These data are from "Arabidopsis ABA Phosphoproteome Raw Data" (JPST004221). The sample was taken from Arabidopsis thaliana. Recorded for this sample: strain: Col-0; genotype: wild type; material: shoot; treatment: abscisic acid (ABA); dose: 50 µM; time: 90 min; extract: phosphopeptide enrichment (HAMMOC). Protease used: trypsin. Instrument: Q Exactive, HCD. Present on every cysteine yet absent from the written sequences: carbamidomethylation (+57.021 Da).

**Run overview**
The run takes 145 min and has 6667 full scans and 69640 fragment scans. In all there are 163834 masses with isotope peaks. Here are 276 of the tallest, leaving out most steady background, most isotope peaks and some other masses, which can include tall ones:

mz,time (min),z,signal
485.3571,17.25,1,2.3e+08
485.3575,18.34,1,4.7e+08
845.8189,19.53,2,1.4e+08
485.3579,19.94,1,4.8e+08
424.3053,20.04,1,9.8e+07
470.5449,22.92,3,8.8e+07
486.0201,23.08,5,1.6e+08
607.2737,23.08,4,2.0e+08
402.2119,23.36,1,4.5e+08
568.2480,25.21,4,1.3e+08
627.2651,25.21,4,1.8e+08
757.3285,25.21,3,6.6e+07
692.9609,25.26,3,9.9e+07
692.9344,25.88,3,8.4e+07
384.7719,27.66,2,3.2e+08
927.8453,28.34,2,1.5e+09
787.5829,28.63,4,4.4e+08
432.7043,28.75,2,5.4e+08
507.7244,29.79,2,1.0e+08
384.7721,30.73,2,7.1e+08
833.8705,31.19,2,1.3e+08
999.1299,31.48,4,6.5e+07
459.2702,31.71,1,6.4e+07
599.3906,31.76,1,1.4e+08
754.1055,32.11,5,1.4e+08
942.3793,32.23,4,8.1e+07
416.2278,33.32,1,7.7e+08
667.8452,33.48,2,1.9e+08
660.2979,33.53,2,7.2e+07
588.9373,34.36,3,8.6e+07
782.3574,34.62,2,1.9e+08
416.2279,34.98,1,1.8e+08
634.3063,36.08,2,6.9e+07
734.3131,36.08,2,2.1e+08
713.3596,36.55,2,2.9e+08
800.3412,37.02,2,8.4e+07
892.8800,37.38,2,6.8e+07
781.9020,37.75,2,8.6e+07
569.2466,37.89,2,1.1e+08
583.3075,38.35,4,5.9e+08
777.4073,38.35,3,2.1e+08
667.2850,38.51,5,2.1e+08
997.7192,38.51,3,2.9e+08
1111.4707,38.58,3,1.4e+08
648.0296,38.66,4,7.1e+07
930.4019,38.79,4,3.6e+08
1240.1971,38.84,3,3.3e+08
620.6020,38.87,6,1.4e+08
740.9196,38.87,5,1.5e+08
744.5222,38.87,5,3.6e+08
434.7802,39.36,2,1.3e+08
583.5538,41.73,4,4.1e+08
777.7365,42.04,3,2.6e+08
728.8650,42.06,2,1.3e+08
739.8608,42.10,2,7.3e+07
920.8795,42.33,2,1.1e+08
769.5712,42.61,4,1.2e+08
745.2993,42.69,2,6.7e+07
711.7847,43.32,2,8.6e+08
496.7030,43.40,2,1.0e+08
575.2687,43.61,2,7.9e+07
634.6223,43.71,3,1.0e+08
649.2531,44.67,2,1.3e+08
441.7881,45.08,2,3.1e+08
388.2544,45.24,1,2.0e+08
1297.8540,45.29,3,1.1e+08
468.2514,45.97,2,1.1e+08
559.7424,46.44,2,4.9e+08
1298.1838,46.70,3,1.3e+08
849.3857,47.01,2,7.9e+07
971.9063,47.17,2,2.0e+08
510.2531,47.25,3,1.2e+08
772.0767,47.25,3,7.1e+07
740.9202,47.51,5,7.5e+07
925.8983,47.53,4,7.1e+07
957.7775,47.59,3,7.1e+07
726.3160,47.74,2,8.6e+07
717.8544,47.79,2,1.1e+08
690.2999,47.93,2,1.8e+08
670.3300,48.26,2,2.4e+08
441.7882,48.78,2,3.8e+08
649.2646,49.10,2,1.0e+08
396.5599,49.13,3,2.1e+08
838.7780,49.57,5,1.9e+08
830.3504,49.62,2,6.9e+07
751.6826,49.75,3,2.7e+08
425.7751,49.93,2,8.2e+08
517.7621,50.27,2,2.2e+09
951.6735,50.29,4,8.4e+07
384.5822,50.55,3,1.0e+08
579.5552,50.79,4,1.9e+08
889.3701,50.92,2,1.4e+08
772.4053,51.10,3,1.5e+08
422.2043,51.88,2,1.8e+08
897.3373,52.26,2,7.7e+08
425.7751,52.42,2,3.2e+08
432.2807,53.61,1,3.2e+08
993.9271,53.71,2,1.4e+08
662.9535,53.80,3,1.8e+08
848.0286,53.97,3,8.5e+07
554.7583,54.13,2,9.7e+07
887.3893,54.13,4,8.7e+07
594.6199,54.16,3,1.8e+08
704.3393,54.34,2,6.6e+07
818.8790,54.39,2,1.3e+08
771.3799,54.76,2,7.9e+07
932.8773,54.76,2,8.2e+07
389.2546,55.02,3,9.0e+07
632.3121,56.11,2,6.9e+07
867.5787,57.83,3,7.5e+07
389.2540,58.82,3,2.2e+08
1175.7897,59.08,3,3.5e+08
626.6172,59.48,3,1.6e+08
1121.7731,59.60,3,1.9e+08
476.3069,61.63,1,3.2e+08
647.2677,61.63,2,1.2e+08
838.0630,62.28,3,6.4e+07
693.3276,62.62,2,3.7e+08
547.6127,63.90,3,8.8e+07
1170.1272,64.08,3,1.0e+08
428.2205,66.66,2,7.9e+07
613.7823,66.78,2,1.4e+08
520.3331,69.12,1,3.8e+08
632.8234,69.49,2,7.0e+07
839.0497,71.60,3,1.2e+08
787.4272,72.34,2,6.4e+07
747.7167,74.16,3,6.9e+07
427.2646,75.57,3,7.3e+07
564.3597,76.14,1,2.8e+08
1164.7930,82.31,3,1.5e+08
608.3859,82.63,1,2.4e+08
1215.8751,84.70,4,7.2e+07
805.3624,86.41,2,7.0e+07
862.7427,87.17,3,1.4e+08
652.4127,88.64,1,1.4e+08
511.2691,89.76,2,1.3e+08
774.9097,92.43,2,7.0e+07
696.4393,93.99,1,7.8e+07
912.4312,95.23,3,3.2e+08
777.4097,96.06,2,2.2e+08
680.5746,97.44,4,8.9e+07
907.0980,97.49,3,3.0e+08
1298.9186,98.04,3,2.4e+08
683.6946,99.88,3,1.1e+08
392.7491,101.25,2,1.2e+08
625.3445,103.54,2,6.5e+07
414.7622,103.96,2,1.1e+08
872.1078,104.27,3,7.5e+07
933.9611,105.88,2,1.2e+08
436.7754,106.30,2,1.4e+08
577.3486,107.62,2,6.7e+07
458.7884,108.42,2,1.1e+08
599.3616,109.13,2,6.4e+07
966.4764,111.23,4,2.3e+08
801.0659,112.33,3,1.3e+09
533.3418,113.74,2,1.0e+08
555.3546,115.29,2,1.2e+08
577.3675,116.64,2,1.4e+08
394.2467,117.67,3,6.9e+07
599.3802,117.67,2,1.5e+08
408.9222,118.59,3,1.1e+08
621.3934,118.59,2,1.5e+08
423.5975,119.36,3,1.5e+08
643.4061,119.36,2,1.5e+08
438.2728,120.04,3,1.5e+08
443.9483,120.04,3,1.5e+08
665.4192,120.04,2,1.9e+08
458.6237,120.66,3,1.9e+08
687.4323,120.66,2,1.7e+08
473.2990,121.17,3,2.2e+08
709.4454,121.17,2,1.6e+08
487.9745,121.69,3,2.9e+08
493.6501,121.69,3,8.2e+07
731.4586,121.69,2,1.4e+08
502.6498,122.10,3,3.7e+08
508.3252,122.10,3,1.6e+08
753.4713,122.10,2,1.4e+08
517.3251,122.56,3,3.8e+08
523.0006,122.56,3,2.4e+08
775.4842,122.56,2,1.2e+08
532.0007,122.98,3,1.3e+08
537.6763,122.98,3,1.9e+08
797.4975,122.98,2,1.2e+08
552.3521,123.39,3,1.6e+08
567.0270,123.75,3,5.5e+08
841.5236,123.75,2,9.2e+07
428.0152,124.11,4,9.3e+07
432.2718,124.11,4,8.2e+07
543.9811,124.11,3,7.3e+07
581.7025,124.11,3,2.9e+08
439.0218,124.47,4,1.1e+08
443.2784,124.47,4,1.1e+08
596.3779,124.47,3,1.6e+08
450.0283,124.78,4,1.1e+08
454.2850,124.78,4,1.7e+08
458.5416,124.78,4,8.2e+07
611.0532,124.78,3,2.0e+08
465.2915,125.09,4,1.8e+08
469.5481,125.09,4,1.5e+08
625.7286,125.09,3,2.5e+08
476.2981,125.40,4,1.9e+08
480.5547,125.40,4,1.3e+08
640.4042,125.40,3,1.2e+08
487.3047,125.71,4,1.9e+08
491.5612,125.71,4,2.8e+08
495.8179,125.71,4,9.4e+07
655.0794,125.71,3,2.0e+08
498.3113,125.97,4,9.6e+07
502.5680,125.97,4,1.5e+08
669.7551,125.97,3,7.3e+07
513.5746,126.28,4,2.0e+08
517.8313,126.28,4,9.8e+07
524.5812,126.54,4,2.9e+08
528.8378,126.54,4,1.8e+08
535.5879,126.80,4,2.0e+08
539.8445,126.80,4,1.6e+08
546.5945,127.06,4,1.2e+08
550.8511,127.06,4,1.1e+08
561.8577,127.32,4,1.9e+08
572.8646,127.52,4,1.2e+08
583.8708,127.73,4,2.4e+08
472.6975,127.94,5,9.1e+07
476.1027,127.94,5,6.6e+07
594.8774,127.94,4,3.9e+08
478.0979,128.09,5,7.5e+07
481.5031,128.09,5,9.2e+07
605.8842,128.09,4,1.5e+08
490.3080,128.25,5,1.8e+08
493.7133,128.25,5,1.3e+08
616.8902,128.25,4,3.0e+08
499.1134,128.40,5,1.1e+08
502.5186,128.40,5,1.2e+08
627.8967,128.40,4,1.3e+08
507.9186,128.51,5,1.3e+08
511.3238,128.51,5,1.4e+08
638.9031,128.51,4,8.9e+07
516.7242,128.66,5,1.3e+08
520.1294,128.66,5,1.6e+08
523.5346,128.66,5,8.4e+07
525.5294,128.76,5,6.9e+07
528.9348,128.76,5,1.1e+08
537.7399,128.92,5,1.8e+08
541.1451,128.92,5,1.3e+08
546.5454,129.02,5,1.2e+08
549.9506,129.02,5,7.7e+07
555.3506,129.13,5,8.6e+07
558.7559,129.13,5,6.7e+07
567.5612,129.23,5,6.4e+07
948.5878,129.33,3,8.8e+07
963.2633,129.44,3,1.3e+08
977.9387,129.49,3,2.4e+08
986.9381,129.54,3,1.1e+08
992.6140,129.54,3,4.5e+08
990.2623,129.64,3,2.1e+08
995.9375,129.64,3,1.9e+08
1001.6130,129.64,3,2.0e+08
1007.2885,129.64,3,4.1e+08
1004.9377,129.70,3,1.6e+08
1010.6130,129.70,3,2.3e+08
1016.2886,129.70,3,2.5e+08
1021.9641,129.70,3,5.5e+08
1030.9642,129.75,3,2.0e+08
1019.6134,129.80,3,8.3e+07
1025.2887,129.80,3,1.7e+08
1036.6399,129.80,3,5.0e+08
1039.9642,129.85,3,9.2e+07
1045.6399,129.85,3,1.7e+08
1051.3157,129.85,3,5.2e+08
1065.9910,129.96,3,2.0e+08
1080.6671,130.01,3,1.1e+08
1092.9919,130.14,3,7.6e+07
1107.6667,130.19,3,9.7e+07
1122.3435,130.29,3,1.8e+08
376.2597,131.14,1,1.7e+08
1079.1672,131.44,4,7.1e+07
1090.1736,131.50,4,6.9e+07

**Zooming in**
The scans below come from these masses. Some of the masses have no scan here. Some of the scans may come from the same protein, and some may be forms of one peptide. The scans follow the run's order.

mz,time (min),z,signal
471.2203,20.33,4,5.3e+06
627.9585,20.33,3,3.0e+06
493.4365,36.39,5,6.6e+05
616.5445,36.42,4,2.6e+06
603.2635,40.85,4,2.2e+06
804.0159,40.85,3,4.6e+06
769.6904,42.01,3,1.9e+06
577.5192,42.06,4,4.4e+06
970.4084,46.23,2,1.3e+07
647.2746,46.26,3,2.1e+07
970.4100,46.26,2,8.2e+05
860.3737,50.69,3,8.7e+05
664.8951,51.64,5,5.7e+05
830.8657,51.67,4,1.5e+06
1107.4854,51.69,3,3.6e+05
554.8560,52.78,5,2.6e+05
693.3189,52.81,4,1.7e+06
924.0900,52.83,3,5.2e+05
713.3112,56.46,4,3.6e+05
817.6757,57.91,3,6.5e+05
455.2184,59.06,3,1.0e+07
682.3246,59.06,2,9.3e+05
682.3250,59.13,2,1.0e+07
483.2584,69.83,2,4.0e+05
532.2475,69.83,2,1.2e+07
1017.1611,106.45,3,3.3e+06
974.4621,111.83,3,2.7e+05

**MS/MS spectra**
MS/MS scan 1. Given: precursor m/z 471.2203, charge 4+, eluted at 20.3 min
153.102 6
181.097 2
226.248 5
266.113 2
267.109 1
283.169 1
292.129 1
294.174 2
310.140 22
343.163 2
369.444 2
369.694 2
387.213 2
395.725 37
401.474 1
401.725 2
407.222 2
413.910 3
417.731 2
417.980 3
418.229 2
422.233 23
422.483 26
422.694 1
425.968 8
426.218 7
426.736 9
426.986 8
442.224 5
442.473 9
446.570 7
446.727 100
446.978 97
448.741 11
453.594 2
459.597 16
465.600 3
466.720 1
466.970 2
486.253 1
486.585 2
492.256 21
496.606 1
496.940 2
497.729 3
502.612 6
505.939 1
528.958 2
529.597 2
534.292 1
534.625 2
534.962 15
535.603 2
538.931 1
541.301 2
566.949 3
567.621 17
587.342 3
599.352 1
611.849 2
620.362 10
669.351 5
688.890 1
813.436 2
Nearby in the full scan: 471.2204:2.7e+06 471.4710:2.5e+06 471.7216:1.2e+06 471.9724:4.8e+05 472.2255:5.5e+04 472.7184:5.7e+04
Leading candidate: T[Phospho]PEHPLRT[Phospho]PQHRPR
Conf.: 0.99
Protein: PEARLI 4 protein (pEARLI 4, Q39177)
Fragment ions:
446.73: p-H3PO4++++
446.98: p-H3PO4++++ M+1
395.73: y6++
310.14: b3-H3PO4+
492.26: y11+++
567.62: y13+++
620.36: y10-H3PO4++
425.97: y13++++
426.22: y13++++ M+1
446.57: y10+++
669.35: y10++
497.73: b8-H3PO4++
369.44: y11++++
181.10: b2-H3PO4+
407.22: b7-H3PO4++
369.69: y11++++ M+1
387.21: y6-NH3++
466.97: p-H2O++++ M+1
813.44: b7-H3PO4+
267.11: int(EH)
466.72: p-H2O++++
688.89: y11-H3PO4++
283.17: y4++

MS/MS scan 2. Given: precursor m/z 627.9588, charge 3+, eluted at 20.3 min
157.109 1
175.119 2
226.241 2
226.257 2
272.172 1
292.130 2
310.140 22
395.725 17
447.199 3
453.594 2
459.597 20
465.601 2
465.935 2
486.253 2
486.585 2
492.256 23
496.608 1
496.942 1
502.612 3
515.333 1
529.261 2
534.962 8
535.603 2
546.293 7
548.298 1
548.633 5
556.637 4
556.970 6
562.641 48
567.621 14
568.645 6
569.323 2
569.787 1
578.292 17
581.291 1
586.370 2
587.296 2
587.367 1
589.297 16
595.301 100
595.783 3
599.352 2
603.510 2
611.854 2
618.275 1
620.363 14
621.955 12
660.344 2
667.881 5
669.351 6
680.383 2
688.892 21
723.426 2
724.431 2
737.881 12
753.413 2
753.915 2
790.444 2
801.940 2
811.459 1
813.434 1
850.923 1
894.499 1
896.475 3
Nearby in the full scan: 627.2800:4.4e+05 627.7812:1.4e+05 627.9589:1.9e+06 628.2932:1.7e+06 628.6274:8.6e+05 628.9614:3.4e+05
Same neutral mass as scan 1, in a different charge state and at about the same time. The peaks in common include that scan's y6++, y10++, y11+++ and y13+++.
Leading candidate: T[Phospho]PEHPLRT[Phospho]PQHRPR
Conf.: 0.99
Protein: PEARLI 4 protein (pEARLI 4, Q39177)
Fragment ions:
595.30: p-H3PO4+++
492.26: y11+++
310.14: b3-H3PO4+
688.89: y11-H3PO4++
395.73: y6++
620.36: y10-H3PO4++
567.62: y13+++
737.88: y11++
621.96: p-H2O+++
669.35: y10++
447.20: b4-H3PO4+
175.12: y1+
801.94: y13-H3PO4++
790.44: y6+
660.34: y10-H2O++
753.92: y12-H3PO4++ M+1
753.41: y12-H3PO4++
850.92: y13++
813.43: b7-H3PO4+
157.11: y1-H2O+
272.17: y2+

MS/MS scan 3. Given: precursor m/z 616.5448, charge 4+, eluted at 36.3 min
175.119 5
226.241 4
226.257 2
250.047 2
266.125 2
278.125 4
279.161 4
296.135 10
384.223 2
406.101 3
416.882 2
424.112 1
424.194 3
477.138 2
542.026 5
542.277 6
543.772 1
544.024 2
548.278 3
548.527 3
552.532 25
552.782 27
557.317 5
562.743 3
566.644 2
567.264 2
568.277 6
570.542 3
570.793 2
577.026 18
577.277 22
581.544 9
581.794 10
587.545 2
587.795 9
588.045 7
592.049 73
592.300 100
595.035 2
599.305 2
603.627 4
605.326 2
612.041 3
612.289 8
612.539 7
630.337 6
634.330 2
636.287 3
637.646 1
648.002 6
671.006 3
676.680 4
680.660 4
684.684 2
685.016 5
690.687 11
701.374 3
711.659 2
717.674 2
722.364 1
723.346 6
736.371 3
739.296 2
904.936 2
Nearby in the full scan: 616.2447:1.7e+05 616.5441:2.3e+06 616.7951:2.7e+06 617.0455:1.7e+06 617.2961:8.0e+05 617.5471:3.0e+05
Leading candidate: SAHQEDAFSLETRPRT[Phospho]PERR
Conf.: 0.65
Competing matches: SAHQEDAFS[Phospho]LETRPRTPERR [0.15]; SAHQEDAFSLET[Phospho]RPRTPERR [0.10]
Protein: PEARLI 4 protein (pEARLI 4, Q39177)
Fragment ions (top candidate):
592.30: p-H3PO4++++ M+1
592.05: p-H3PO4++++
577.28: y18++++ M+1
577.03: y18++++
296.14: b3+
612.29: p-NH3++++
612.54: p-NH3++++ M+1
723.35: y17+++
557.32: y4+
175.12: y1+
278.13: b3-H2O+
680.66: y16+++
279.16: y4++
612.04: p-H2O++++
424.19: b4+
636.29: b16+++
739.30: b7+
416.88: y9+++
599.31: y14+++
904.94: b16-H3PO4++
637.65: y15+++

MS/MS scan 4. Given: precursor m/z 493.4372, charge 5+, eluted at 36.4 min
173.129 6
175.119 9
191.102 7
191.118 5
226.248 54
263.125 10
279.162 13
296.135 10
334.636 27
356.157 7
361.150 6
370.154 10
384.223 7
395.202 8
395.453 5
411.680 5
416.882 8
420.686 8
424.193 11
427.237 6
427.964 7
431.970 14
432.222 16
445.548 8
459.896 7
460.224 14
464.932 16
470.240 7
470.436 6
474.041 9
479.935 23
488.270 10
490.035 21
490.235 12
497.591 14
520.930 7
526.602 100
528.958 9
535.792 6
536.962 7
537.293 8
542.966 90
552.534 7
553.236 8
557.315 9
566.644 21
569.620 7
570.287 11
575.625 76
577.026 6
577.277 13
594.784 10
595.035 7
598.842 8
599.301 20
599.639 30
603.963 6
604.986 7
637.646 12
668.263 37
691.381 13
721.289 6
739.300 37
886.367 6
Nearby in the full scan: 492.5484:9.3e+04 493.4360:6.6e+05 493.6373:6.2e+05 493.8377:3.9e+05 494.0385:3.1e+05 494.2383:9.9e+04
Leading candidate: SAHQEDAFSLETRPRT[Phospho]PERR
Conf.: 0.50
Competing matches: SAHQEDAFS[Phospho]LETRPRTPERR [0.35]; SAHQEDAFSLET[Phospho]RPRTPERR [0.10]
Protein: PEARLI 4 protein (pEARLI 4, Q39177)
Fragment ions (top candidate):
526.60: y12+++
575.63: y13+++
668.26: b6+
739.30: b7+
599.64: y14+++ M+1
334.64: b6++
490.04: p-NH3^5
599.30: y14+++
497.59: y11+++
279.16: y4++
637.65: y15+++
490.24: p-NH3^5 M+1
424.19: b4+
296.14: b3+
370.15: b7++
175.12: y1+
557.32: y4+
553.24: b5+
416.88: y9+++
459.90: y10+++
721.29: b7-H2O+
361.15: b7-H2O++
886.37: b8+

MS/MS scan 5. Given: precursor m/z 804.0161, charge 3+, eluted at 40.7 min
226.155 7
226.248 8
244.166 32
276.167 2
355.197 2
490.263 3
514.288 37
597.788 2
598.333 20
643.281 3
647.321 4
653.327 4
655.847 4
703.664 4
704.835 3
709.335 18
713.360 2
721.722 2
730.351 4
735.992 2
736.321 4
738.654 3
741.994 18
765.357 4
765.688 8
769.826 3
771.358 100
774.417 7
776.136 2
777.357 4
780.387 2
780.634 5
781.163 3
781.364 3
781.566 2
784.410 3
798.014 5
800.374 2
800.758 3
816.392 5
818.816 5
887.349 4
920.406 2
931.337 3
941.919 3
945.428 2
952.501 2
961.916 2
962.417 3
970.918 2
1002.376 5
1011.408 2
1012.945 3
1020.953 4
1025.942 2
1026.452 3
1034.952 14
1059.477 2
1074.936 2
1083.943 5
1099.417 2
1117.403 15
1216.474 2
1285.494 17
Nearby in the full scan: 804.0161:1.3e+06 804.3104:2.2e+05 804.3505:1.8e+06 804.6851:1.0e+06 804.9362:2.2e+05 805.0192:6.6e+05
Leading candidate: ADQRGDEDDDVS[Phospho]PRPFGTQPK
Conf.: 0.99
Protein: PEARLI 4 protein (pEARLI 4, Q39177)
Fragment ions:
771.36: p-H3PO4+++
514.29: y9++
244.17: y2+
598.33: y11-H3PO4++
741.99: y19+++
1285.49: b12-H3PO4+
1117.40: b10+
1034.95: b19-H3PO4++
774.42: y7+
226.16: y2-H2O+
1002.38: b9+
1083.94: b19++
818.82: b14++
798.01: p-H2O+++
647.32: y11++
887.35: b8+
655.85: y12-H3PO4++
643.28: b6+
769.83: b14-H3PO4++
704.84: y12++
970.92: b18-H3PO4++
713.36: y13-H3PO4++
355.20: y3-NH3+
1074.94: b19-H2O++
920.41: b17-H3PO4++
1216.47: b11+
597.79: y10++

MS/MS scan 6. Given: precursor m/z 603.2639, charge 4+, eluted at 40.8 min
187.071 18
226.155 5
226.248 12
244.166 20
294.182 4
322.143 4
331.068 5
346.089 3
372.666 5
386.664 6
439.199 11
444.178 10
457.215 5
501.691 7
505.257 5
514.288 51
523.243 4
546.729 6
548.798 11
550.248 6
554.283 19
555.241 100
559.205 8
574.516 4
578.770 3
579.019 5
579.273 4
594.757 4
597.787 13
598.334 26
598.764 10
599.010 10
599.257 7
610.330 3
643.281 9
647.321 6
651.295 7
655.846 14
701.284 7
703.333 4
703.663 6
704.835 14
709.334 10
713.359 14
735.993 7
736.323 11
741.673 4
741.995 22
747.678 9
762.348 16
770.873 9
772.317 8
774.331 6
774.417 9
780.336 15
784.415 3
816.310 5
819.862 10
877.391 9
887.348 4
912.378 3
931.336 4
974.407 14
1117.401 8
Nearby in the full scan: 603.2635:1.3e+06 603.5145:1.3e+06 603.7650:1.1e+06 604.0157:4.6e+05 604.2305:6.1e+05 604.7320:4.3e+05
Same neutral mass as scan 5, in a different charge state and at about the same time. Recurring here: that scan's b10+, y2+, y7+, y9++, y10++, y11++, y12++ and y19+++.
Leading candidate: ADQRGDEDDDVS[Phospho]PRPFGTQPK
Conf.: 0.99
Protein: PEARLI 4 protein (pEARLI 4, Q39177)
Fragment ions:
514.29: y9++
598.33: y11-H3PO4++
742.00: y19+++
244.17: y2+
187.07: b2+
762.35: y13++
780.34: y20+++
713.36: y13-H3PO4++
655.85: y12-H3PO4++
704.84: y12++
597.79: y10++
548.80: y10-H3PO4++
819.86: y14++
599.01: p-NH3++++
444.18: b8++
598.76: p-H2O++++
770.87: y14-H3PO4++
643.28: b6+
774.42: y7+
559.21: b10++
772.32: b7+
1117.40: b10+
501.69: b9++
599.26: p-NH3++++ M+1
647.32: y11++
386.66: b7++
579.02: p-H3PO4++++ M+1
457.22: int(DQRG)
226.16: y2-H2O+
322.14: b6++
887.35: b8+
579.27: p-H3PO4++++ M+2
578.77: p-H3PO4++++
346.09: int(DDD)

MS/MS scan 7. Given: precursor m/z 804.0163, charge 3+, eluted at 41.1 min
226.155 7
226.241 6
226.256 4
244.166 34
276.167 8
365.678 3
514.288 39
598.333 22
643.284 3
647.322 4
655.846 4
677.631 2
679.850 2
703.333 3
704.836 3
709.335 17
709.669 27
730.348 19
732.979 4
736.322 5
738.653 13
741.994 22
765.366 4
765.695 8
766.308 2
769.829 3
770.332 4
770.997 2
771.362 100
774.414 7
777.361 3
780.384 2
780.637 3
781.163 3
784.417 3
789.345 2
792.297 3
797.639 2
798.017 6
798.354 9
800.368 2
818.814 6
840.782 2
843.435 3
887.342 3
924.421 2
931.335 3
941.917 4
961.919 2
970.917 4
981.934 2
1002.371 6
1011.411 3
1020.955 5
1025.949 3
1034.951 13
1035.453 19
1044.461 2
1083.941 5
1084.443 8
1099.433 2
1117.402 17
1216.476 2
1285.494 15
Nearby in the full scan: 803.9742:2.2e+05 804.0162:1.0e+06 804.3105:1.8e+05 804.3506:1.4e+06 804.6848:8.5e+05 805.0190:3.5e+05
Same neutral mass as scan 6, at another charge and at about the same time. Recurring here: that scan's b8+, b10+, y2+, y7+, y9++, y11++, y12++ and y19+++.
Leading candidate: ADQRGDEDDDVS[Phospho]PRPFGTQPK
Conf.: 0.90
Protein: PEARLI 4 protein (pEARLI 4, Q39177)
Fragment ions:
771.36: p-H3PO4+++
514.29: y9++
244.17: y2+
598.33: y11-H3PO4++
741.99: y19+++
1035.45: b19-H3PO4++ M+1
1117.40: b10+
1285.49: b12-H3PO4+
1034.95: b19-H3PO4++
798.35: p-H2O+++ M+1
1084.44: b19++ M+1
774.41: y7+
226.16: y2-H2O+
1002.37: b9+
798.02: p-H2O+++
818.81: b14++
1083.94: b19++
647.32: y11++
970.92: b18-H3PO4++
770.33: b14-H3PO4++ M+1
655.85: y12-H3PO4++
887.34: b8+
643.28: b6+
769.83: b14-H3PO4++
704.84: y12++
1216.48: b11+

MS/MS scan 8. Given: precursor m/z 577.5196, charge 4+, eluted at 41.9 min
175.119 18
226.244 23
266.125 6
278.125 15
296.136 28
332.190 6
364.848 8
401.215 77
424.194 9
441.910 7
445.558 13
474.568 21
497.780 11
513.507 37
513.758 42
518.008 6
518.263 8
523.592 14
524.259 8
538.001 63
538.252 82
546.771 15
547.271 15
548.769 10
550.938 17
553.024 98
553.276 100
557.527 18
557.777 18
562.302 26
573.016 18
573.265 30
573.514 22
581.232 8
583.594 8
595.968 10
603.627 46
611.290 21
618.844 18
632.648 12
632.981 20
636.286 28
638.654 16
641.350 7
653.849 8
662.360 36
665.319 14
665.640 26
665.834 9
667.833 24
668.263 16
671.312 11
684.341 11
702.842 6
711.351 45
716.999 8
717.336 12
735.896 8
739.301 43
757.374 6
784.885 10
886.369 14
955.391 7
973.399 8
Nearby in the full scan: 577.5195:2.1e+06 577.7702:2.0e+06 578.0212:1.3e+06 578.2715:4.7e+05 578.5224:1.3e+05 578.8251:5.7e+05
Leading candidate: SAHQEDAFSLETRPRT[Phospho]PER
Conf.: 0.80
Competing matches: SAHQEDAFSLET[Phospho]RPRTPER [0.15]
Protein: PEARLI 4 protein (pEARLI 4, Q39177)
Fragment ions (top candidate):
553.28: p-H3PO4++++ M+1
553.02: p-H3PO4++++
538.25: y8-NH3++
401.22: y3+
538.00: y17++++
711.35: y11++
739.30: b7+
662.36: y11-H3PO4++
573.27: p-NH3++++
296.14: b3+
636.29: b16+++
562.30: y9-H3PO4++
667.83: y10++
573.51: p-NH3++++ M+1
474.57: y11+++
611.29: y9++
573.02: p-H2O++++
175.12: y1+
618.84: y10-H3PO4++
668.26: b6+
547.27: y13+++
278.13: b3-H2O+
546.77: y8++
523.59: y12+++
886.37: b8+
445.56: y10+++
717.34: y17+++ M+1
497.78: y8-H3PO4++
671.31: y16+++
784.89: y12++
424.19: b4+
973.40: b9+
364.85: y8+++
717.00: y17+++
735.90: y12-H3PO4++
955.39: b9-H2O+
702.84: y11-NH3++
266.13: int(HQ)

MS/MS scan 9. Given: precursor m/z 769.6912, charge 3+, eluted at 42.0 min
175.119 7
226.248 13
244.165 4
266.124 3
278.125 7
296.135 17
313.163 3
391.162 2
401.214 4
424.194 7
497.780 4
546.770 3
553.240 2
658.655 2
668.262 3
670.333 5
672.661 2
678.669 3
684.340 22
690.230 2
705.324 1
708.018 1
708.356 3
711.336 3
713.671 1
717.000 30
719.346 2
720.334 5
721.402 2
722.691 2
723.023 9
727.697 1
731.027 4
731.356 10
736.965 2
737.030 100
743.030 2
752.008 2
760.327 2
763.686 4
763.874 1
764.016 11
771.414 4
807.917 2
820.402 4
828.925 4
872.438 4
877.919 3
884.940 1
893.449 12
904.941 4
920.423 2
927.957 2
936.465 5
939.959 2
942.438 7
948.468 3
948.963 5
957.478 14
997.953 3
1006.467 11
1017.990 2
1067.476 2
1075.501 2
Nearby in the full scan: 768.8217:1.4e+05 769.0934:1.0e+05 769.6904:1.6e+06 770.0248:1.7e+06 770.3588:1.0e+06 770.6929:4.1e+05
Leading candidate: SAHQEDAFSLETRPRT[Phospho]PER
Conf.: 0.75
Competing matches: SAHQEDAFSLET[Phospho]RPRTPER [0.15]
Protein: PEARLI 4 protein (pEARLI 4, Q39177)
Fragment ions (top candidate):
737.03: p-H3PO4+++
717.00: y17+++
296.14: b3+
957.48: y16-H3PO4++
893.45: y15-H3PO4++
1006.47: y16++
764.02: p-NH3+++
424.19: b4+
942.44: y15++
278.13: b3-H2O+
175.12: y1+
828.93: y14-H3PO4++
771.41: y13-H3PO4++
820.40: y13++
497.78: y8-H3PO4++
401.21: y3+
904.94: b16-H3PO4++
763.69: p-H2O+++
546.77: y8++
266.12: int(HQ)
877.92: y14++
997.95: y16-NH3++
668.26: b6+
553.24: b5+
1075.50: y8-NH3+
1017.99: b18-H3PO4++

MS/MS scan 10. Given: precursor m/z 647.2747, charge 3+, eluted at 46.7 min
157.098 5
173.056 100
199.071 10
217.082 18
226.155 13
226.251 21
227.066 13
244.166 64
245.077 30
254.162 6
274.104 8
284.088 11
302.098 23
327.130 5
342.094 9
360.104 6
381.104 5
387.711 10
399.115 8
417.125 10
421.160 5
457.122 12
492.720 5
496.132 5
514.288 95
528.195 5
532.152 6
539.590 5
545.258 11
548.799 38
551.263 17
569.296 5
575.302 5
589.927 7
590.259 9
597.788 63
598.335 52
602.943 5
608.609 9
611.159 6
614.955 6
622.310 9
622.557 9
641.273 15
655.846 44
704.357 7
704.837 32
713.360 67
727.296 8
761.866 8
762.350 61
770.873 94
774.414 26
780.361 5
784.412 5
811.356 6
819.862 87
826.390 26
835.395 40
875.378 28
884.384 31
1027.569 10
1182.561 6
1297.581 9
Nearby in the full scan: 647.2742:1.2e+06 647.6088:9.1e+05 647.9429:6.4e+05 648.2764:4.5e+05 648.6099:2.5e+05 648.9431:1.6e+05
Against scan 5, this peptide measures about 470.22 Da lighter. The peaks in common include scan 5's y2+, y7+, y9++, y10++ and y12++. Moved by the same mass: scan 5's b6+ to 173.06 (b2+ here), b8+ to 417.13 (b4+ here), b9+ to 532.15 (b5+ here).
Leading candidate: GDEDDDVS[Phospho]PRPFGTQPK
Conf.: 0.99
Protein: PEARLI 4 protein (pEARLI 4, Q39177)
Fragment ions:
173.06: b2+
514.29: y9++
770.87: y14-H3PO4++
819.86: y14++
713.36: y13-H3PO4++
244.17: y2+
597.79: y10++
762.35: y13++
598.34: y11-H3PO4++
655.85: y12-H3PO4++
835.40: y15-H3PO4++
548.80: y10-H3PO4++
704.84: y12++
884.38: y15++
245.08: int(DE)
875.38: y15-H2O++
774.41: y7+
302.10: b3+
217.08: int(DE-CO)
641.27: p-H2O+++
226.16: y2-H2O+
227.07: int(DE-H2O)
284.09: b3-H2O+
1027.57: y9+
417.13: b4+
387.71: y7++
342.09: int(DED-H2O)
590.26: y15+++ M+1
399.12: b4-H2O+
274.10: a3+
589.93: y15+++
254.16: int(PR)
532.15: b5+
360.10: int(DED)
811.36: y14-NH3++
421.16: int(S[Phospho]PR)

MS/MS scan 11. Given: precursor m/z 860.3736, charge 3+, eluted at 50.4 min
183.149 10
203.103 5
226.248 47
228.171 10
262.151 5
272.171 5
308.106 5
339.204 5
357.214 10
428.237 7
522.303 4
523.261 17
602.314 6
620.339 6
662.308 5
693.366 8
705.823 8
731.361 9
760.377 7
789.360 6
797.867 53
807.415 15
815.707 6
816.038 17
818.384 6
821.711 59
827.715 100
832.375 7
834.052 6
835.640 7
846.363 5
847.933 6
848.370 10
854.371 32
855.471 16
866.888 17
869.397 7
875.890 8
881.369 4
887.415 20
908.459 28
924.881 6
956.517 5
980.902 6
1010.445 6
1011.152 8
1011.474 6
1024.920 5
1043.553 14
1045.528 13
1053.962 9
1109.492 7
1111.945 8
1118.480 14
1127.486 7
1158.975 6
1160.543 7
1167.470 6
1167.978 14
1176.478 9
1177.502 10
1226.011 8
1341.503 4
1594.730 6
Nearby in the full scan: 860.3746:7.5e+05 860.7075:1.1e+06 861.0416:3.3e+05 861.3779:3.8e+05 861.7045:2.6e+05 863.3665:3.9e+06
Leading candidate: KVESSAESS[Phospho]PSSYDHTNGNFLSR
Conf.: 0.99
Protein: PEARLI 4 protein (pEARLI 4, Q39177)
Fragment ions:
827.72: p-H3PO4+++
797.87: y14++
854.37: p-H2O+++
908.46: y8+
887.42: b9-H3PO4+
523.26: y9++
807.42: y7+
1167.98: y21-H2O++ M+1
1045.53: y9+
228.17: b2+
357.21: b3+
731.36: b7+
1176.48: y21++
1053.96: b20-H3PO4++
1111.95: y20++
875.89: y16-H3PO4++
1226.01: y22++
693.37: y6+
705.82: y12++
1127.49: y21-H3PO4++
832.38: y15-H3PO4++
1160.54: y10+
818.38: b8+
789.36: y14-NH3++
602.31: b6+
1167.47: y21-H2O++
1594.73: y14+
924.88: y16++
262.15: y2+
1024.92: y18++
662.31: y11++
339.20: b3-H2O+
881.37: y15++
522.30: y4+

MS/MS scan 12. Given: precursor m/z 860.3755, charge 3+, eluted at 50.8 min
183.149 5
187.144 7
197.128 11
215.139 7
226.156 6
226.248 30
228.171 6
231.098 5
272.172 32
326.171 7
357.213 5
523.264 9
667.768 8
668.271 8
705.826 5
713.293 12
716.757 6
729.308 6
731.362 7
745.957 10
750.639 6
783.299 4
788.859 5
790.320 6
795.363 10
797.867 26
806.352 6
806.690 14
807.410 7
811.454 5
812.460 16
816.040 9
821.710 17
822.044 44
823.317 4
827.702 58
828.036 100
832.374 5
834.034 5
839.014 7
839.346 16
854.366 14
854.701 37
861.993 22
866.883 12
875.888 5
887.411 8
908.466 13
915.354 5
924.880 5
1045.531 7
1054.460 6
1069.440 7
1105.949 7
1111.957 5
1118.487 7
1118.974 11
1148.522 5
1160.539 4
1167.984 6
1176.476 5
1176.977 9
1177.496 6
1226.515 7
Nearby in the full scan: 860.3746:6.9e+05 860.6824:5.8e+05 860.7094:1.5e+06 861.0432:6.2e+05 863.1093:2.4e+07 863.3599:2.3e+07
The same precursor as scan 11 and at about the same time. Shared peaks include that scan's y9+, y9++, y10+, y12++, y14++, y16++, y20++ and y21++.
Leading candidate: KVESSAESS[Phospho]PSSYDHTNGNFLSR
Conf.: 0.80
Competing matches: another sequence or form [0.20]
Protein: PEARLI 4 protein (pEARLI 4, Q39177), if the peptide is right
Fragment ions:
854.70: p-NH3+++
797.87: y14++
854.37: p-H2O+++
908.47: y8+
523.26: y9++
1176.98: y21++ M+1
887.41: b9-H3PO4+
731.36: b7+
1045.53: y9+
807.41: y7+
228.17: b2+
705.83: y12++
357.21: b3+
832.37: y15-H3PO4++
1176.48: y21++
1111.96: y20++
875.89: y16-H3PO4++
788.86: y14-H2O++
924.88: y16++
1160.54: y10+

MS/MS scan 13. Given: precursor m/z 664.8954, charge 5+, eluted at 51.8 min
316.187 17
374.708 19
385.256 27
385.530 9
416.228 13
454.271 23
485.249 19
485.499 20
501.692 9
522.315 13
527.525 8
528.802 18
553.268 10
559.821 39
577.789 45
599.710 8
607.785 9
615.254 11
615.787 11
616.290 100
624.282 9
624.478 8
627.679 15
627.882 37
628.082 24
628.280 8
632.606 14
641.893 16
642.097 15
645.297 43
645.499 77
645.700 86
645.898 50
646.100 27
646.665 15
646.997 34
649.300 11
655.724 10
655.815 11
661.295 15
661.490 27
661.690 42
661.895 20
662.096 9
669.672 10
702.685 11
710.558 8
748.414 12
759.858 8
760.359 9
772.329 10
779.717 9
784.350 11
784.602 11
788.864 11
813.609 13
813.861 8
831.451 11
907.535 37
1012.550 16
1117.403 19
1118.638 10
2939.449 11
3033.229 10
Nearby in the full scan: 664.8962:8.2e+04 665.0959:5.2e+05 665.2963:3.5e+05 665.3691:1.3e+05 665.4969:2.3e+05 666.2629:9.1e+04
Against scan 6, this peptide measures about 910.41 Da heavier. Shared peaks include that scan's b7+, b9++ and b10+.
Leading candidate: ADQRGDEDDDVS[Phospho]PRPFGTQPKT[Phospho]PEHPLR
Conf.: 0.85
Competing matches: another sequence or form [0.15]
Protein: PEARLI 4 protein (pEARLI 4, Q39177)
Fragment ions:
645.70: p-H3PO4^5 M+2
645.50: p-H3PO4^5 M+1
645.90: p-H3PO4^5 M+3
577.79: y9++
645.30: p-H3PO4^5
661.69: p-NH3^5 M+1
627.88: y26^5 M+1
647.00: y16+++ M+1
661.49: p-NH3^5
385.26: y3+
628.08: y26^5 M+2
661.90: p-NH3^5 M+2
374.71: y6++
1117.40: b10+
528.80: y9-H3PO4++
661.30: p-H2O^5
646.67: y16+++
627.68: y26^5
416.23: y7-H3PO4++
522.32: y4+
748.41: y6+
831.45: y7-H3PO4+
3033.23: b26+
772.33: b7+
662.10: p-NH3^5 M+3
385.53: y9+++
501.69: b9++
628.28: y26^5 M+3

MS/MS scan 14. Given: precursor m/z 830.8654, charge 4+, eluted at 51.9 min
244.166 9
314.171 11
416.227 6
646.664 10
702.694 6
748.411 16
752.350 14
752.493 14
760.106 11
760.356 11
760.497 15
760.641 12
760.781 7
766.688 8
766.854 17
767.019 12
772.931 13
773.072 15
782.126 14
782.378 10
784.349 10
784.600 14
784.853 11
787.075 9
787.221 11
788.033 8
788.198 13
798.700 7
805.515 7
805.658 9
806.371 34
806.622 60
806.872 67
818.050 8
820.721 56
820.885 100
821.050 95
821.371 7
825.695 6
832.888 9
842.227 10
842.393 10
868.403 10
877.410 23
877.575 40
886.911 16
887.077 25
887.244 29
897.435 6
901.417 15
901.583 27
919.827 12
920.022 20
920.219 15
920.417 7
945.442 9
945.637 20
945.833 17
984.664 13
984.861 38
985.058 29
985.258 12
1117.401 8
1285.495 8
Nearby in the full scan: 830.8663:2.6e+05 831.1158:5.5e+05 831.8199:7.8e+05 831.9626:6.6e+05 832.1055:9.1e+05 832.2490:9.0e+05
The same neutral mass as scan 13, in a different charge state and at about the same time. The peaks in common include scan 13's b10+, y6+ and y16+++.
Leading candidate: ADQRGDEDDDVS[Phospho]PRPFGTQPKT[Phospho]PEHPLR
Conf.: 0.55
Competing matches: another sequence or form [0.45]
Protein: PEARLI 4 protein (pEARLI 4, Q39177), if the peptide is right
Fragment ions:
806.87: p-H3PO4++++ M+2
806.62: p-H3PO4++++ M+1
806.37: p-H3PO4++++
748.41: y6+
784.60: y26++++ M+1
784.85: y26++++ M+2
784.35: y26++++
646.66: y16+++
1285.50: b12-H3PO4+
1117.40: b10+
416.23: y7-H3PO4++

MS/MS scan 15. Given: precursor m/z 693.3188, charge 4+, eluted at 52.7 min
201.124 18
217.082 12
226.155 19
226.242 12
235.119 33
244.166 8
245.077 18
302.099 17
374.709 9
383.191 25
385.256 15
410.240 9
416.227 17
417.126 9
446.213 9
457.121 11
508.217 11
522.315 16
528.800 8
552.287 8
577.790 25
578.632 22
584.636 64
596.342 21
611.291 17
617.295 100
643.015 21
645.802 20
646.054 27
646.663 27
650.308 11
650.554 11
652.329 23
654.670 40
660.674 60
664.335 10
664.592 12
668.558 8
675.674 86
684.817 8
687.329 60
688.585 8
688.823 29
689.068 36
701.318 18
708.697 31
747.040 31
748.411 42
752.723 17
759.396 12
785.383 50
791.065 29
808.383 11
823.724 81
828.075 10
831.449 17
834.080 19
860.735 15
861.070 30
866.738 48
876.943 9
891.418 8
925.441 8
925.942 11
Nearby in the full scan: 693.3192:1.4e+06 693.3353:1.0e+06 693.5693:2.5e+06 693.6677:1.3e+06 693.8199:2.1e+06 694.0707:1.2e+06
Against scan 13, the neutral mass is about 550.19 Da lighter. The peaks in common include scan 13's y3+, y4+, y6+, y6++, y9++ and y16+++.
Leading candidate: GDEDDDVSPRPFGTQPKT[Phospho]PEHPLR
Conf.: 0.99
Protein: PEARLI 4 protein (pEARLI 4, Q39177)
Fragment ions:
675.67: y17+++
823.72: y21+++
785.38: y20+++
866.74: y22+++
748.41: y6+
708.70: y18+++
747.04: y19+++
646.66: y16+++
577.79: y9++
831.45: y7-H3PO4+
302.10: b3+
416.23: y7-H3PO4++
522.32: y4+
385.26: y3+
650.31: y22++++
650.55: y22++++ M+1
417.13: b4+
374.71: y6++
528.80: y9-H3PO4++

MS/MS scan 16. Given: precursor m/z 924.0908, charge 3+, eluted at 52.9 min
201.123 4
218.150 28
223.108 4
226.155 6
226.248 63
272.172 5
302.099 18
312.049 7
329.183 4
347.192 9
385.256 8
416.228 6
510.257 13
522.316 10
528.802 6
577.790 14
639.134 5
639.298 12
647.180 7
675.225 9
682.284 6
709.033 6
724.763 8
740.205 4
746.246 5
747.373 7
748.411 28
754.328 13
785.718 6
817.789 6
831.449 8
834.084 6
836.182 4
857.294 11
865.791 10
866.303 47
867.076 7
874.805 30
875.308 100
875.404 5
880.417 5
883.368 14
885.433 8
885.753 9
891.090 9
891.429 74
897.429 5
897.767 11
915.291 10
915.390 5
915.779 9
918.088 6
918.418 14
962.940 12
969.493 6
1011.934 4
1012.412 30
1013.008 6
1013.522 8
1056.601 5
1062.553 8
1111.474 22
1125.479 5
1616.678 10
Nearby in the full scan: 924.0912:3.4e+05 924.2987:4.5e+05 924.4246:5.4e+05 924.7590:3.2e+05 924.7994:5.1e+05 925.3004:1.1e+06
Same neutral mass as scan 15, in a different charge state and at about the same time. Recurring here: scan 15's b3+, y3+, y4+, y6+ and y9++.
Leading candidate: GDEDDDVSPRPFGTQPKT[Phospho]PEHPLR
Conf.: 0.90
Protein: PEARLI 4 protein (pEARLI 4, Q39177)
Fragment ions:
891.43: p-H3PO4+++
748.41: y6+
302.10: b3+
918.42: p-NH3+++
577.79: y9++
962.94: b18-H3PO4++
1616.68: b15+
522.32: y4+
831.45: y7-H3PO4+
385.26: y3+
647.18: b6+
1013.01: y17++
969.49: y16++
416.23: y7-H3PO4++
528.80: y9-H3PO4++
918.09: p-H2O+++
746.25: b7+
1056.60: y9-H3PO4+
1011.93: b18++

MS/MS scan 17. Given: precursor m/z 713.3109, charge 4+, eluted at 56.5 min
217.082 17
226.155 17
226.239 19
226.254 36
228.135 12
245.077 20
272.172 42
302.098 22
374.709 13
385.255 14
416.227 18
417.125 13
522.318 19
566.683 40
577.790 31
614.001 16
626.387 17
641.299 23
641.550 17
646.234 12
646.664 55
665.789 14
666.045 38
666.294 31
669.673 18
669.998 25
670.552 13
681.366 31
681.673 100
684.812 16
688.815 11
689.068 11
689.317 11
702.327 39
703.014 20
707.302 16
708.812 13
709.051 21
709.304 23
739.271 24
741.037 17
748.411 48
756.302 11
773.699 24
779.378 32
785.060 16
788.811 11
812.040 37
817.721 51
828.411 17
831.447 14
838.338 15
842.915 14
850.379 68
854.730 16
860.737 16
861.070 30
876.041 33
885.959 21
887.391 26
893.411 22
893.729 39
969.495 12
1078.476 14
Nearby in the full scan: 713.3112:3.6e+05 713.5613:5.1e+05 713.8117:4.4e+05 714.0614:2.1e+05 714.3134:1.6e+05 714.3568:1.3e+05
Compared with scan 16, this peptide measures about 79.96 Da heavier. Recurring here: that scan's b3+, y3+, y4+, y6+, y9++ and y16++.
Leading candidate: GDEDDDVS[Phospho]PRPFGTQPKT[Phospho]PEHPLR
Conf.: 0.90
Protein: PEARLI 4 protein (pEARLI 4, Q39177)
Fragment ions:
850.38: y21+++
646.66: y16+++
748.41: y6+
702.33: y17+++
812.04: y20+++
577.79: y9++
773.70: y19+++
709.30: p-NH3++++ M+1
302.10: b3+
709.05: p-NH3++++
522.32: y4+
416.23: y7-H3PO4++
842.92: y14++
831.45: y7-H3PO4+
385.26: y3+
417.13: b4+
708.81: p-H2O++++
374.71: y6++
969.50: y16++
689.32: p-H3PO4++++ M+2
689.07: p-H3PO4++++ M+1
688.82: p-H3PO4++++

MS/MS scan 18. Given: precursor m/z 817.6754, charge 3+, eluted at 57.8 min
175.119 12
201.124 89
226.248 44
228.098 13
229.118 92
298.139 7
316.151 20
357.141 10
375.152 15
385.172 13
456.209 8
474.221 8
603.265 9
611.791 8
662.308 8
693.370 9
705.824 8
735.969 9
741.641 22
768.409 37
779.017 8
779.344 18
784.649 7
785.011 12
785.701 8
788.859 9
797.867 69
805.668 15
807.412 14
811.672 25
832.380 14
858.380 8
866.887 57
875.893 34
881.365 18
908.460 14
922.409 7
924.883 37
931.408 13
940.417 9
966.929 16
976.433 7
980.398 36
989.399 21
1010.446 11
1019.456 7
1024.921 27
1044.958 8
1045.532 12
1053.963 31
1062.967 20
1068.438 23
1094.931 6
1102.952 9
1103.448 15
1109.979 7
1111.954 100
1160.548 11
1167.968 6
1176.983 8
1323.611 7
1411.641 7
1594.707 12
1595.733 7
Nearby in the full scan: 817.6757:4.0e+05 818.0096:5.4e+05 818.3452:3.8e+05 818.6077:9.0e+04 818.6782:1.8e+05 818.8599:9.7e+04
Relative to scan 11, this peptide measures about 128.09 Da lighter. Shared peaks include scan 11's y10+, y11++, y12++, y14++, y15++, y16++, y18++ and y20++. Moved by the same mass: that scan's b3+ to 229.12 (b2+ here), b6+ to 474.22 (b5+ here), b7+ to 603.27 (b6+ here).
Leading candidate: VESSAESS[Phospho]PSSYDHTNGNFLSR
Conf.: 0.98
Protein: PEARLI 4 protein (pEARLI 4, Q39177)
Fragment ions:
1111.95: y20++
229.12: b2+
201.12: a2+
797.87: y14++
924.88: y16++
980.40: y17-H2O++
875.89: y16-H3PO4++
1024.92: y18++
811.67: p-H2O+++
1068.44: y19++
741.64: y20+++
989.40: y17++
316.15: b3+
1062.97: y20-H3PO4++
881.37: y15++
375.15: int(ESSA)
1103.45: y20-NH3++
832.38: y15-H3PO4++
908.46: y8+
807.41: y7+
385.17: b4-H2O+
175.12: y1+
785.01: p-H3PO4+++
1160.55: y10+
603.27: b6+
693.37: y6+
788.86: y14-H2O++
1102.95: y20-H2O++
940.42: y17-H3PO4++
456.21: b5-H2O+
662.31: y11++
705.82: y12++
474.22: b5+
1323.61: y11+
784.65: y21+++
1019.46: y19-H3PO4++
298.14: b3-H2O+
1167.97: y21-NH3++

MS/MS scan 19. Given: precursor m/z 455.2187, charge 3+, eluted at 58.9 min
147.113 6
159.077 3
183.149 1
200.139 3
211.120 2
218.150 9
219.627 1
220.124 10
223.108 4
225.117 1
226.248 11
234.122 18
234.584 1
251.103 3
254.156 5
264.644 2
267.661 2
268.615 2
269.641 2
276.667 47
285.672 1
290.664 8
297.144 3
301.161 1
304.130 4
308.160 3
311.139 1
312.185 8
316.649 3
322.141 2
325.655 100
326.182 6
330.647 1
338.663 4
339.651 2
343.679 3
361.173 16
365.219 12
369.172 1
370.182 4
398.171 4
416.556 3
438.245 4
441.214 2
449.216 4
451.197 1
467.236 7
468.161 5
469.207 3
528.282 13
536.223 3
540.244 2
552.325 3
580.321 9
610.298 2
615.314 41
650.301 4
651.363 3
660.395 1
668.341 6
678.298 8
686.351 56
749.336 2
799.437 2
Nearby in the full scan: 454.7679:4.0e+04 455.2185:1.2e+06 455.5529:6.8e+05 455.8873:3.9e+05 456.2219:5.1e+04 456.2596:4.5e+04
Leading candidate: GSRS[Phospho]PLASYFAK
Conf.: 0.98
Protein: PEARLI 4 protein (pEARLI 4, Q39177)
Fragment ions:
686.35: y6+
615.31: y5+
234.12: b5-H3PO4++
528.28: y4+
365.22: y3+
218.15: y2+
580.32: b6-H3PO4+
678.30: b6+
290.66: b6-H3PO4++
467.24: b5-H3PO4+
326.18: b7-H3PO4++
668.34: y6-H2O+
147.11: y1+
468.16: b4+
223.11: int(SY-CO)
398.17: int(SYF)
304.13: int(ASY-H2O)
650.30: a6+
370.18: b4-H3PO4+
449.22: p-H2O+++
251.10: int(SY)
343.68: y6++
651.36: b7-H3PO4+
308.16: y5++
159.08: int(AS)
469.21: int(ASYF)
200.14: y2-H2O+
339.65: b6++
749.34: b7+
322.14: int(ASY)
799.44: y7+
264.64: y4++
610.30: y10++
311.14: int(YF)
301.16: b3+
330.65: b6-H2O++
234.58: b4++

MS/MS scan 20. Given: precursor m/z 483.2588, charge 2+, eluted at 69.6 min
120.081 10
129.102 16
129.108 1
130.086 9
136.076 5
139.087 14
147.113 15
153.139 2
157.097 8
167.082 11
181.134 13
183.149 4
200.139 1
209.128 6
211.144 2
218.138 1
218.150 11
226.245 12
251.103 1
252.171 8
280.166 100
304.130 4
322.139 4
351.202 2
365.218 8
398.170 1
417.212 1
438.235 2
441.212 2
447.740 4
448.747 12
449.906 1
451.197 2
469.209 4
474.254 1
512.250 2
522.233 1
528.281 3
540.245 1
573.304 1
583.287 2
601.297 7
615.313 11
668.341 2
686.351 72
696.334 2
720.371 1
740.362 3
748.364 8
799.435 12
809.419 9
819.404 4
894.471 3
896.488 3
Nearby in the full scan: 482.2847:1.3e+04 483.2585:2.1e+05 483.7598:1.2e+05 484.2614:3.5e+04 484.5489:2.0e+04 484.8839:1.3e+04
Compared with scan 19, this peptide measures about 398.13 Da lighter. The peaks in common include that scan's y1+, y2+, y3+, y4+, y5+, y6+ and y7+. Moved by the same mass: scan 19's b6+ to 280.17 (b3+ here), b7+ to 351.20 (b4+ here).
Leading candidate: S[Dehydrated]PLASYFAK
Conf.: 0.90
Protein: PEARLI 4 protein (pEARLI 4, Q39177)
Fragment ions:
280.17: b3+
686.35: y6+
129.10: y1-H2O+
147.11: y1+
139.09: a2+
799.44: y7+
448.75: y8++
218.15: y2+
167.08: b2+
615.31: y5+
120.08: imm(F)
130.09: y1-NH3+
252.17: a3+
365.22: y3+
748.36: b7+
601.30: b6+
136.08: imm(Y)
183.15: int(PL-CO)
304.13: int(ASY-H2O)
322.14: int(ASY)
819.40: b8+
469.21: int(ASYF)
528.28: y4+
896.49: y8+
351.20: b4+
211.14: int(PL)
668.34: y6-H2O+
438.24: b5+
583.29: b6-H2O+
573.30: a6+
251.10: int(SY)
398.17: int(SYF)
474.25: p-H2O++
200.14: y2-H2O+
720.37: a7+

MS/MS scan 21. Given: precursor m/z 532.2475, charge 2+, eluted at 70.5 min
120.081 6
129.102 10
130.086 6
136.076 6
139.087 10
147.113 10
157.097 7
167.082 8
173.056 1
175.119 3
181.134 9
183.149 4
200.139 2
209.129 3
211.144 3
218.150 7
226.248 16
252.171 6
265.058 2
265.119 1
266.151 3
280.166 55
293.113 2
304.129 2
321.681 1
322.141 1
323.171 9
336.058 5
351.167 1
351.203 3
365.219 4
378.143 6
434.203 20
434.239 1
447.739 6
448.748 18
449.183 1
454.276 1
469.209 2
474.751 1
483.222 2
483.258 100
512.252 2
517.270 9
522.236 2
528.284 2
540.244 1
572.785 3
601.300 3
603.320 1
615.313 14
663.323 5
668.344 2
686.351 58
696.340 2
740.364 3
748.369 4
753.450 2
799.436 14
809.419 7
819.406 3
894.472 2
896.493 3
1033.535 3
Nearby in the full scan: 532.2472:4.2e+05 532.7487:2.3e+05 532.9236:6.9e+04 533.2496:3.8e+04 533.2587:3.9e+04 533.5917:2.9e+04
Relative to scan 19, this peptide measures about 300.15 Da lighter. Recurring here: scan 19's y1+, y2+, y3+, y4+, y5+, y6+ and y7+. Shifted by that mass: scan 19's b6+ to 378.14 (b3+ here), b7+ to 449.18 (b4+ here).
Leading candidate: S[Phospho]PLASYFAK
Conf.: 0.99
Protein: PEARLI 4 protein (pEARLI 4, Q39177)
Fragment ions:
483.26: p-H3PO4++
686.35: y6+
280.17: b3-H3PO4+
448.75: y8++
615.31: y5+
799.44: y7+
147.11: y1+
129.10: y1-H2O+
167.08: b2-H3PO4+
218.15: y2+
378.14: b3+
120.08: imm(F)
130.09: y1-NH3+
136.08: imm(Y)
183.15: int(PL-CO)
365.22: y3+
748.37: b7-H3PO4+
351.20: b4-H3PO4+
601.30: b6-H3PO4+
896.49: y8+
819.41: b8-H3PO4+
211.14: int(PL)
469.21: int(ASYF)
528.28: y4+
668.34: y6-H2O+
265.06: b2+
304.13: int(ASY-H2O)
200.14: y2-H2O+
449.18: b4+
322.14: int(ASY)

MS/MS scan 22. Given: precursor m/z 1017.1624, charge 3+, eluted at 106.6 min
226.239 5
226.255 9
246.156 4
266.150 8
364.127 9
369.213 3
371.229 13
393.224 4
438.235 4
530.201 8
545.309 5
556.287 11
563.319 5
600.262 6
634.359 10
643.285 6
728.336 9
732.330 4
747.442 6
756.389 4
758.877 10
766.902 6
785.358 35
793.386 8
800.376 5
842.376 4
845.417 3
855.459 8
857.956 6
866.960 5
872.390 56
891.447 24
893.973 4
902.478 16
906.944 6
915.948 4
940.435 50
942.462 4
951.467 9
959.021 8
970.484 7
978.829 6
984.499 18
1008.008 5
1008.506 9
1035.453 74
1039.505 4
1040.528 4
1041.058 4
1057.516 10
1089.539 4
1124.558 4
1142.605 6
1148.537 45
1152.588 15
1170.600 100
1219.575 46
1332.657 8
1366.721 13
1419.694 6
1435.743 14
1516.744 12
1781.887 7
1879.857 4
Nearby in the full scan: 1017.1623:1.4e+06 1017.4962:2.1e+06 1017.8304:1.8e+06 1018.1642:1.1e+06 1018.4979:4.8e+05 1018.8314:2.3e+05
Leading candidate: KIEPSSNVDSLPVS[Phospho]PSLALYSGGDYFAR
Conf.: 0.99
Protein: PEARLI 4 protein (pEARLI 4, Q39177)
Fragment ions:
1170.60: b11+
1035.45: y9+
872.39: y8+
940.44: y17++
1219.58: y11+
1148.54: y10+
785.36: y7+
891.45: y17-H3PO4++
984.50: p-H3PO4+++
902.48: b18-H3PO4++
1152.59: b11-H2O+
1435.74: b14-H3PO4+
1366.72: b13+
371.23: b3+
1516.74: y14+
556.29: y4+
1057.52: b10+
758.88: y14++
951.47: b18++
1008.51: b19++ M+1
728.34: y6+
364.13: int(PVS[Phospho])
959.02: b19-H3PO4++
1332.66: y12+
855.46: b8+
793.39: y15-H3PO4++
1781.89: y17-H3PO4+
970.48: b9+
766.90: b15-H3PO4++
1419.69: y13+
600.26: int(PSSNVD)
906.94: b17-H2O++
1142.61: a11+
1008.01: b19++
866.96: b17-H3PO4++
1039.51: b10-H2O+
393.22: y3+
915.95: b17++
942.46: b18-H2O++
842.38: y15++
246.16: y2+
756.39: b7+
1089.54: b20++
1879.86: y17+
369.21: int(PSLA)

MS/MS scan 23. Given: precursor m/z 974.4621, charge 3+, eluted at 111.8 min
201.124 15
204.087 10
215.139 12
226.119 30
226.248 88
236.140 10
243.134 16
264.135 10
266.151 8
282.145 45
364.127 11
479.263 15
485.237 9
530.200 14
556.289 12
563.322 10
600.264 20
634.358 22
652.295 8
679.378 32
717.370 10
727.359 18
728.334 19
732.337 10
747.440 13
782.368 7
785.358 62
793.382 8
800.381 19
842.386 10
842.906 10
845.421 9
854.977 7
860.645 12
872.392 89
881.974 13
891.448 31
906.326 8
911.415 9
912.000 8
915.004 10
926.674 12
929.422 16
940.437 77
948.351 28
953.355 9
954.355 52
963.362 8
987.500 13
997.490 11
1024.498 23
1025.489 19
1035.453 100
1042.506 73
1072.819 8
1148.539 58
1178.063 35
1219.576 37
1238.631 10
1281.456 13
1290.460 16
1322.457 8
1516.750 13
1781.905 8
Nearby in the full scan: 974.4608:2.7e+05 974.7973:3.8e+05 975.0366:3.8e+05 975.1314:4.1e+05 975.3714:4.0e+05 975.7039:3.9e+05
Relative to scan 22, this peptide measures about 128.10 Da lighter. Recurring here: that scan's y6+, y7+, y8+, y9+, y10+, y11+, y14+ and y17++. Shifted by that mass: that scan's b3+ to 243.13 (b2+ here), b8+ to 727.36 (b7+ here), b9+ to 842.39 (b8+ here), b10+ to 929.42 (b9+ here), b11+ to 1042.51 (b10+ here).
Leading candidate: IEPSSNVDSLPVS[Phospho]PSLALYSGGDYFAR
Conf.: 0.98
Protein: PEARLI 4 protein (pEARLI 4, Q39177)
Fragment ions:
1035.45: y9+
872.39: y8+
940.44: y17++
1042.51: b10+
785.36: y7+
1148.54: y10+
1219.58: y11+
891.45: y17-H3PO4++
1024.50: b10-H2O+
600.26: int(PSSNVD)
728.33: y6+
1025.49: b10-NH3+
727.36: b7+
243.13: b2+
929.42: b9+
201.12: int(SL)
1516.75: y14+
215.14: a2+
556.29: y4+
364.13: int(PVS[Phospho])
842.39: b8+
1238.63: b12+
485.24: int(PSSNV)
911.42: b9-H2O+
793.38: y15-H3PO4++

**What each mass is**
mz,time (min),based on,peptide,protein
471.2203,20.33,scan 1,T[Phospho]PEHPLRT[Phospho]PQHRPR,pEARLI 4
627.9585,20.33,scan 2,T[Phospho]PEHPLRT[Phospho]PQHRPR,pEARLI 4
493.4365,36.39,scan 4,SAHQEDAFSLETRPRT[Phospho]PERR (site uncertain),pEARLI 4
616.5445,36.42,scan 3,SAHQEDAFSLETRPRT[Phospho]PERR (site uncertain),pEARLI 4
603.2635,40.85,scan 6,ADQRGDEDDDVS[Phospho]PRPFGTQPK,pEARLI 4
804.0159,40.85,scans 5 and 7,ADQRGDEDDDVS[Phospho]PRPFGTQPK,pEARLI 4
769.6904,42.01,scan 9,SAHQEDAFSLETRPRT[Phospho]PER (site uncertain),pEARLI 4
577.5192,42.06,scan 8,SAHQEDAFSLETRPRT[Phospho]PER (site uncertain),pEARLI 4
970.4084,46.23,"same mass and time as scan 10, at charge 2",GDEDDDVS[Phospho]PRPFGTQPK,pEARLI 4
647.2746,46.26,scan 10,GDEDDDVS[Phospho]PRPFGTQPK,pEARLI 4
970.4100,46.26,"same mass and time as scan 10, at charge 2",GDEDDDVS[Phospho]PRPFGTQPK,pEARLI 4
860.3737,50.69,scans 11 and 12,KVESSAESS[Phospho]PSSYDHTNGNFLSR,pEARLI 4
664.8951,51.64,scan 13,ADQRGDEDDDVS[Phospho]PRPFGTQPKT[Phospho]PEHPLR,pEARLI 4
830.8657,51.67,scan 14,ADQRGDEDDDVS[Phospho]PRPFGTQPKT[Phospho]PEHPLR (uncertain),"pEARLI 4, if the peptide is right"
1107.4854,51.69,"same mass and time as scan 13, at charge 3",ADQRGDEDDDVS[Phospho]PRPFGTQPKT[Phospho]PEHPLR,pEARLI 4
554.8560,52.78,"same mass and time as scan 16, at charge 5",GDEDDDVSPRPFGTQPKT[Phospho]PEHPLR,pEARLI 4
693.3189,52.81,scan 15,GDEDDDVSPRPFGTQPKT[Phospho]PEHPLR,pEARLI 4
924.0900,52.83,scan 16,GDEDDDVSPRPFGTQPKT[Phospho]PEHPLR,pEARLI 4
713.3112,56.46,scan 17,GDEDDDVS[Phospho]PRPFGTQPKT[Phospho]PEHPLR,pEARLI 4
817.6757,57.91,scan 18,VESSAESS[Phospho]PSSYDHTNGNFLSR,pEARLI 4
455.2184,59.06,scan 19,GSRS[Phospho]PLASYFAK,pEARLI 4
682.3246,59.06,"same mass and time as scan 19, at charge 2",GSRS[Phospho]PLASYFAK,pEARLI 4
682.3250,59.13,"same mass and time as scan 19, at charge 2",GSRS[Phospho]PLASYFAK,pEARLI 4
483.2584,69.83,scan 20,S[Dehydrated]PLASYFAK,pEARLI 4
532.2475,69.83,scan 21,S[Phospho]PLASYFAK,pEARLI 4
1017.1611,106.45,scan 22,KIEPSSNVDSLPVS[Phospho]PSLALYSGGDYFAR,pEARLI 4
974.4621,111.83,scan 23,IEPSSNVDSLPVS[Phospho]PSLALYSGGDYFAR,pEARLI 4

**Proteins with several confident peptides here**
- Scans 1, 2, 3, 4, 5, 6, 7, 8, 9, 10, 11, 13, 15, 16, 17, 18, 19, 20, 21, 22 and 23: 13 peptides of PEARLI 4 protein (pEARLI 4, Q39177). These scans cover residues 63-74, 76-98, 106-133, 135-169 and 175-194 of its 766 residues. Scans 12 and 14 may belong here too.